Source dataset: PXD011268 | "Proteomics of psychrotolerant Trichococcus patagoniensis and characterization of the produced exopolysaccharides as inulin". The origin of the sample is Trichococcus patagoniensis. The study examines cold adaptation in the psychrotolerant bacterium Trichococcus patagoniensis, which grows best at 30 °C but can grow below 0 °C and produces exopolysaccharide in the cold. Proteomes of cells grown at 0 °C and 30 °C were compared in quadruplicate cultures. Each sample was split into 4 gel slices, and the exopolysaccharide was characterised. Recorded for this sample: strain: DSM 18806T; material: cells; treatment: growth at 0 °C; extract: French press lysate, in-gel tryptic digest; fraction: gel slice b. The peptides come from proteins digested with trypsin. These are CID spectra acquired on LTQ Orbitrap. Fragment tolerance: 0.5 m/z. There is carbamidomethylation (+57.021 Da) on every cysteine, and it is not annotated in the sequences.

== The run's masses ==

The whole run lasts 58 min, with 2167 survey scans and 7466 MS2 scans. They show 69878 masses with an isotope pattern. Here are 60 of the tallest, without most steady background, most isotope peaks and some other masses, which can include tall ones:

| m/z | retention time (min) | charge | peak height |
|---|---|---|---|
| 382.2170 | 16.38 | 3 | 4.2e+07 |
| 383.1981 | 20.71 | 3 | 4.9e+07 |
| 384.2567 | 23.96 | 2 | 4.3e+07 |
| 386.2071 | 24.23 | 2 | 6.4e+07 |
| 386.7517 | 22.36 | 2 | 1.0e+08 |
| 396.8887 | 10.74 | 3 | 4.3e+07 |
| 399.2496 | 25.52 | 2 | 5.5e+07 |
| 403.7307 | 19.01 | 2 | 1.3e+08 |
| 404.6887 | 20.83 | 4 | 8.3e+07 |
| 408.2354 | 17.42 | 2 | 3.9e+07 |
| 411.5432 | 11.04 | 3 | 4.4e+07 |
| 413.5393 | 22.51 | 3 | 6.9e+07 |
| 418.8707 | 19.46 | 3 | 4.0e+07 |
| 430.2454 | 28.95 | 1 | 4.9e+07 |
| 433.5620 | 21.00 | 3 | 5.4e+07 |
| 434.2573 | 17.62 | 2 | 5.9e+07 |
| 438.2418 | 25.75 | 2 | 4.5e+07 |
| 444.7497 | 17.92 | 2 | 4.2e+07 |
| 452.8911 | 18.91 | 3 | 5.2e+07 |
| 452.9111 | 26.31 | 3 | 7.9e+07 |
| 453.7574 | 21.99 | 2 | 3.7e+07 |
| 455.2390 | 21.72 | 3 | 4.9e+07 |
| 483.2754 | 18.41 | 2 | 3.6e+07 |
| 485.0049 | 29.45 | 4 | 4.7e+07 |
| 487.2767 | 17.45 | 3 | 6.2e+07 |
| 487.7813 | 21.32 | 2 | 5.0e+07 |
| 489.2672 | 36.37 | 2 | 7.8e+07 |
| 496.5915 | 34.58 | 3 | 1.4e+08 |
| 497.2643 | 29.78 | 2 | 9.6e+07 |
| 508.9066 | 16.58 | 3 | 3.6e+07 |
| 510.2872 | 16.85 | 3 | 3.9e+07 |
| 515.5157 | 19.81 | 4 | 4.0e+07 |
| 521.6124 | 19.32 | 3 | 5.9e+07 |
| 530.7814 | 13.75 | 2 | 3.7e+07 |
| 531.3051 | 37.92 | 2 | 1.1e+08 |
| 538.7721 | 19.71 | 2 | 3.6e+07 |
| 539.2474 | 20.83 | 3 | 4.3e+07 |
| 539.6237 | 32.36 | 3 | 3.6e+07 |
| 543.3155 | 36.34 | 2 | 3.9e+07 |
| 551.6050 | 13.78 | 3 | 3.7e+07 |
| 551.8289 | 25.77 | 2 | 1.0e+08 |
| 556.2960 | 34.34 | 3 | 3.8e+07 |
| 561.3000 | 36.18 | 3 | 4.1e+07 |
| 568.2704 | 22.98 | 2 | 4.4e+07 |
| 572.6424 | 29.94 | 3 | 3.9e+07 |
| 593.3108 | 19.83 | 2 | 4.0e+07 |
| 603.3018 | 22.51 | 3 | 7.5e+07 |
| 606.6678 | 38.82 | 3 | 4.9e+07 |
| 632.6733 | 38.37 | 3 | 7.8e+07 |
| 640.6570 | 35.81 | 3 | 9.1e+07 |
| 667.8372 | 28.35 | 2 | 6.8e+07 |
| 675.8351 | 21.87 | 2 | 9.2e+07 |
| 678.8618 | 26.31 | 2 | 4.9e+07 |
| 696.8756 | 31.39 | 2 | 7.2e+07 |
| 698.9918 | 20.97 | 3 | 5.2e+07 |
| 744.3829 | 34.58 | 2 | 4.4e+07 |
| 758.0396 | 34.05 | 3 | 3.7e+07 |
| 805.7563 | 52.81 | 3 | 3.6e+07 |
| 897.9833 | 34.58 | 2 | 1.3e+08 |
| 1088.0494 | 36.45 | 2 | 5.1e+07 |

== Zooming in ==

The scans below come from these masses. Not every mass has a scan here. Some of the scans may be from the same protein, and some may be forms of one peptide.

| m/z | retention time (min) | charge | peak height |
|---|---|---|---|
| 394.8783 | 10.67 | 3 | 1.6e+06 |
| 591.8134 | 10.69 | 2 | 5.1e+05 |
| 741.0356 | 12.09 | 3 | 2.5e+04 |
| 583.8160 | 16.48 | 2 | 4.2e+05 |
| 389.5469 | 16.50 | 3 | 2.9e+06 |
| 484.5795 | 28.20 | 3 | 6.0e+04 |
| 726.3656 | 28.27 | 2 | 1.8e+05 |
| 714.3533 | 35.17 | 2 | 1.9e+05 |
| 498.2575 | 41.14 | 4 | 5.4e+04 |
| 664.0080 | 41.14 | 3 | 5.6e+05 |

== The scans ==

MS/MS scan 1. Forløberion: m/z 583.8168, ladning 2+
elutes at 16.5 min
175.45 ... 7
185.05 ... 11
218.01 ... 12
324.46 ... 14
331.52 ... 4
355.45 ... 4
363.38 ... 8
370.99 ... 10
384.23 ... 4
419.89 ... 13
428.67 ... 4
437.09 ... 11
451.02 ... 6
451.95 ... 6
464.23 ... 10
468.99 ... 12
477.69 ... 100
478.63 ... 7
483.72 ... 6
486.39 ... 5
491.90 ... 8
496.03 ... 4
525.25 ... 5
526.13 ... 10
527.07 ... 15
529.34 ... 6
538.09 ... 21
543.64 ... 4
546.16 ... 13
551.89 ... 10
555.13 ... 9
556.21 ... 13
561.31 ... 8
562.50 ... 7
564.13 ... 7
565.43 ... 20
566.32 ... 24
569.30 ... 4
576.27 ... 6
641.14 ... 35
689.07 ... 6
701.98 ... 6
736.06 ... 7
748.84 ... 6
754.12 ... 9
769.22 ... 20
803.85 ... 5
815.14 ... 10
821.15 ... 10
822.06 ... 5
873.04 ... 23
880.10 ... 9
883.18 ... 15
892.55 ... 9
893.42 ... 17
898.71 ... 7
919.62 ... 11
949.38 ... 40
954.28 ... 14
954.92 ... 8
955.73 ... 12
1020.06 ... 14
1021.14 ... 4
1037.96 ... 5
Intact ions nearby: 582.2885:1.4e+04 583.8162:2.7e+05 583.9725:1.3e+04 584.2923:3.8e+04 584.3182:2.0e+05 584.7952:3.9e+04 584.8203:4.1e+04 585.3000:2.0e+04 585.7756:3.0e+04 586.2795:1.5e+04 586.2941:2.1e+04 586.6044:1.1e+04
Peptide matches:
1. LVANKYMEAK [0.99]
From: NADH:ubiquinone reductase (non-electrogenic) (C8U37_11119, A0A2T5IJB6)
Fragment annotation: 218.01 y2; 641.14 y5; 769.22 y6; 883.18 y7; 954.28 y8; 477.69 y8^2+; 527.07 y9^2+; 526.13 b5; 949.38 b8; 185.05 a2

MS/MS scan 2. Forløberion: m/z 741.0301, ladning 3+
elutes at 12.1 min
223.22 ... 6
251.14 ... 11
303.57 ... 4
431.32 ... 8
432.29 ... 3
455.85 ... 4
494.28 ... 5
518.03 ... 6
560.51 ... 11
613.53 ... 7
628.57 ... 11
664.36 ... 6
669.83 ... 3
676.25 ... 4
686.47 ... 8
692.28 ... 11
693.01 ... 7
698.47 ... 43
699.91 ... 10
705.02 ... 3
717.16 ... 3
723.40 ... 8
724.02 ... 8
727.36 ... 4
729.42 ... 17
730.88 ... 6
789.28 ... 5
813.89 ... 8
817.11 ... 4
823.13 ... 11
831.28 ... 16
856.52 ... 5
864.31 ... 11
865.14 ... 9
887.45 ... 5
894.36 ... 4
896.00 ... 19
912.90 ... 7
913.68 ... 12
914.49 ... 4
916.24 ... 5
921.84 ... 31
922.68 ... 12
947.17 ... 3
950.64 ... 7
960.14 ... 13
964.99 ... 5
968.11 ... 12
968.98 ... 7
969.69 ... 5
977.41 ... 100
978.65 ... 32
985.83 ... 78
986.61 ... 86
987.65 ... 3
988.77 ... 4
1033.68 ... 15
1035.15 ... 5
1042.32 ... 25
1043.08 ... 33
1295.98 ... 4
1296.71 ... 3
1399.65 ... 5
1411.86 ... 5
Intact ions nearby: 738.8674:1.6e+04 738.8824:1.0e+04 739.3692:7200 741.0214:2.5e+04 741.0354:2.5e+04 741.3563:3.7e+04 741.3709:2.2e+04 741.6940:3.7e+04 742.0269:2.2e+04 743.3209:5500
Peptide matches:
1. HIQDTVEAASNEHNDEKRK [0.99]
From: NADH:ubiquinone reductase (non-electrogenic) (C8U37_11119, A0A2T5IJB6)
Fragment annotation: 431.32 y3; 560.51 y4; 789.28 y6; 628.57 y10^2+; 664.36 y11^2+; 699.91 y12^2+; 813.89 y14^2+; 864.31 y15^2+; 921.84 y16^2+; 985.83 y17^2+; 1042.32 y18^2+; 251.14 b2; 494.28 b4; 894.36 b8; 717.16 b13^2+; 831.28 b15^2+; 896.00 b16^2+; 960.14 b17^2+; 692.28 b18^3+; 1033.68 y18-H2O^2+; 676.25 b6-H2O; 223.22 a2; 977.41 y17-H2O^2+ or y17-NH3^2+; 432.29 y3 iso1

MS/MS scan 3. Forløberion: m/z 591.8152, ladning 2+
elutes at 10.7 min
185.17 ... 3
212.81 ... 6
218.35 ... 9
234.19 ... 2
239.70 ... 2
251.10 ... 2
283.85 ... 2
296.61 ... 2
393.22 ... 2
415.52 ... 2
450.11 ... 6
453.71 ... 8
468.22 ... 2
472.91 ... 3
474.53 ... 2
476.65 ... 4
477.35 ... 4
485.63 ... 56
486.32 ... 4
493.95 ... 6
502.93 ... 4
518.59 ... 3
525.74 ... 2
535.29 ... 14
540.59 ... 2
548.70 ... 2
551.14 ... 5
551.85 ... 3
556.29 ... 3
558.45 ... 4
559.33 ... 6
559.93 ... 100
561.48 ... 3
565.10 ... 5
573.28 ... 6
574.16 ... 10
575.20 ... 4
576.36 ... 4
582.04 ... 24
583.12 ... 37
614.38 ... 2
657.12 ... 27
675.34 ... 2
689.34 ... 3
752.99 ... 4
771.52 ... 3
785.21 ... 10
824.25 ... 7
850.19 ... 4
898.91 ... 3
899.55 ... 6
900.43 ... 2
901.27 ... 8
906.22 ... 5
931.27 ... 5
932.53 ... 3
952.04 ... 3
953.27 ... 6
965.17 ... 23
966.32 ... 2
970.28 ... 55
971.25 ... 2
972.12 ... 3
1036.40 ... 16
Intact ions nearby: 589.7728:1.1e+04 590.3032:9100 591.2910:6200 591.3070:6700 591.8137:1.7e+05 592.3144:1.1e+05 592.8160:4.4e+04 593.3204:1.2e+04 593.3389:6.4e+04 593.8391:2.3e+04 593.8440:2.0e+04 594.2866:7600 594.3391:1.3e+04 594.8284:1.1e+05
Relative to scan 1, this peptide measures about 16.00 Da heavier. Shifted by that mass, divided by the ion's charge: that scan's b8 to 965.17, y5 to 657.12, y6 to 785.21, y8 to 970.28, y8^2+ to 485.63.
Peptide matches:
1. LVANKYM[Oxidation]EAK [0.99]
From: NADH:ubiquinone reductase (non-electrogenic) (C8U37_11119, A0A2T5IJB6)
Fragment annotation: 493.95 y4; 657.12 y5; 785.21 y6; 970.28 y8; 485.63 y8^2+; 535.29 y9^2+; 689.34 b6; 965.17 b8; 1036.40 b9; 953.27 y8-NH3; 583.12 precursor-H2O^2+; 966.32 b8 iso1; 971.25 y8 iso1

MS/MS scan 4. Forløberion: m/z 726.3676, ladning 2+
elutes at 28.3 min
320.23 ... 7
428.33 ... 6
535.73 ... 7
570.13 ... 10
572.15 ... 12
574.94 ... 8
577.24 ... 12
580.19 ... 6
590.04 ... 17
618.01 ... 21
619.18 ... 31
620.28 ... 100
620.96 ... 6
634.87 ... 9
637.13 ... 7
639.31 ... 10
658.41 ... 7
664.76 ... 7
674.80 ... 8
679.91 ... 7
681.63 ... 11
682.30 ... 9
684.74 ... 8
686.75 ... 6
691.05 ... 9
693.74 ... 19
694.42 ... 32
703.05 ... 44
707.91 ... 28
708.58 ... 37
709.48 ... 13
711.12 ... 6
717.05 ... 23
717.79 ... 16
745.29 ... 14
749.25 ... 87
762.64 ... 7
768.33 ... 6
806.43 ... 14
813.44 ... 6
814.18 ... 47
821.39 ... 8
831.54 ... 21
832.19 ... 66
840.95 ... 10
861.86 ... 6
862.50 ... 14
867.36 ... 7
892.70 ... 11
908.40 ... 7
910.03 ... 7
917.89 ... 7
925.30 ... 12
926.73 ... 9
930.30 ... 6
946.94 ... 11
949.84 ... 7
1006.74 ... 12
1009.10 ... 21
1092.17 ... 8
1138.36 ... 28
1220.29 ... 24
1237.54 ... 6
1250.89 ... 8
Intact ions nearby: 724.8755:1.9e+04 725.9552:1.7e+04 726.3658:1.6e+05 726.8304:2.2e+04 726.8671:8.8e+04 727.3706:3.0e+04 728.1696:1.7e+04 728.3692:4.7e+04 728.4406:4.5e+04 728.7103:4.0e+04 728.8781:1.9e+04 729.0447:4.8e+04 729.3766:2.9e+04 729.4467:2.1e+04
Peptide matches:
1. TLVEM[Oxidation]IEPYQGR [0.99]
From: site-specific DNA-methyltransferase (adenine-specific) (C8U37_10867, A0A2T5IL33)
Fragment annotation: 620.28 y5; 749.25 y6; 1009.10 y8; 1138.36 y9; 1237.54 y10; 619.18 y10^2+; 590.04 b5; 703.05 b6; 832.19 b7; 1092.17 b9; 1220.29 b10; 572.15 b5-H2O; 814.18 b7-H2O; 717.05 precursor-H2O^2+

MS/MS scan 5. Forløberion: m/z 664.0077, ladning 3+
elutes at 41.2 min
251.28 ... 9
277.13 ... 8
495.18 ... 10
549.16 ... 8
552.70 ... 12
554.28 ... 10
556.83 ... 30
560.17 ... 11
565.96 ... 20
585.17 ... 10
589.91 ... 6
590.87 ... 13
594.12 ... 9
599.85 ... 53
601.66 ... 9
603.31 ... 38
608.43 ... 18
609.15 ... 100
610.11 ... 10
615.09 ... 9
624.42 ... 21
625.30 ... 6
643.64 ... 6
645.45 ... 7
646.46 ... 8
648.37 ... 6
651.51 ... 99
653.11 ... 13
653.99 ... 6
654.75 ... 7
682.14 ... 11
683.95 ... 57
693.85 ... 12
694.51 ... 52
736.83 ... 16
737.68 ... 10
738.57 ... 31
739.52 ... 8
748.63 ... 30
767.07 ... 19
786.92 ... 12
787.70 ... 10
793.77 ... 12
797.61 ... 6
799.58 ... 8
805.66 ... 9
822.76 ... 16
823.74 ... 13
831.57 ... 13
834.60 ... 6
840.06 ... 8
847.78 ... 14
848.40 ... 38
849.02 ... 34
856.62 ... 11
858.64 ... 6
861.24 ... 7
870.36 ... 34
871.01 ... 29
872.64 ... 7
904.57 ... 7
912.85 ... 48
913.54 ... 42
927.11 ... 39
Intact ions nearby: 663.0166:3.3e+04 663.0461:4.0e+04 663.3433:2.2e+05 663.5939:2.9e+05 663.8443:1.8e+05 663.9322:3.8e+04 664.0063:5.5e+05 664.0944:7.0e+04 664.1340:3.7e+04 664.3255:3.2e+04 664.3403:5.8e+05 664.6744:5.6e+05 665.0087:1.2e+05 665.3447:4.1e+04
Peptide matches:
1. HLEDEIRKNLGGIGYEF [0.99]
From: site-specific DNA-methyltransferase (adenine-specific) (C8U37_10867, A0A2T5IL33)
Fragment annotation: 549.16 y10^2+; 683.95 y12^2+; 748.63 y13^2+; 870.36 y15^2+; 927.11 y16^2+; 251.28 b2; 495.18 b4; 624.42 b5; 682.14 b12^2+; 738.57 b13^2+; 767.07 b14^2+; 848.40 b15^2+; 912.85 b16^2+; 609.15 b16^3+; 277.13 y2-H2O; 625.30 b5 iso1

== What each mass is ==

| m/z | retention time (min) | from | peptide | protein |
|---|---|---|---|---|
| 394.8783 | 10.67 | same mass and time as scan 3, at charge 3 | LVANKYM[Oxidation]EAK | NADH:ubiquinone reductase (non-electrogenic) (A0A2T5IJB6) |
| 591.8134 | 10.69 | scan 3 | LVANKYM[Oxidation]EAK | NADH:ubiquinone reductase (non-electrogenic) (A0A2T5IJB6) |
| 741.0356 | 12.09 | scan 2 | HIQDTVEAASNEHNDEKRK | NADH:ubiquinone reductase (non-electrogenic) (A0A2T5IJB6) |
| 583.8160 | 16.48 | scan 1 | LVANKYMEAK | NADH:ubiquinone reductase (non-electrogenic) (A0A2T5IJB6) |
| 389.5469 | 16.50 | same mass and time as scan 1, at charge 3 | LVANKYMEAK | NADH:ubiquinone reductase (non-electrogenic) (A0A2T5IJB6) |
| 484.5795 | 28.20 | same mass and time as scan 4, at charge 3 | TLVEM[Oxidation]IEPYQGR | site-specific DNA-methyltransferase (adenine-specific) (A0A2T5IL33) |
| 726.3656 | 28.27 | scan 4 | TLVEM[Oxidation]IEPYQGR | site-specific DNA-methyltransferase (adenine-specific) (A0A2T5IL33) |
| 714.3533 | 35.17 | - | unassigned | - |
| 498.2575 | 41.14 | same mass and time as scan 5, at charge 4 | HLEDEIRKNLGGIGYEF | site-specific DNA-methyltransferase (adenine-specific) (A0A2T5IL33) |
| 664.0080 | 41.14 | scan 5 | HLEDEIRKNLGGIGYEF | site-specific DNA-methyltransferase (adenine-specific) (A0A2T5IL33) |

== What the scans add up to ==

- Scans 1, 2 and 3: 2 peptides of NADH:ubiquinone reductase (non-electrogenic) (C8U37_11119, A0A2T5IJB6). These scans cover residues 140-158 and 283-292 of its 622 residues.
- Scans 4 and 5: 2 peptides of site-specific DNA-methyltransferase (adenine-specific) (C8U37_10867, A0A2T5IL33). These scans cover residues 182-193 and 491-507 of its 507 residues.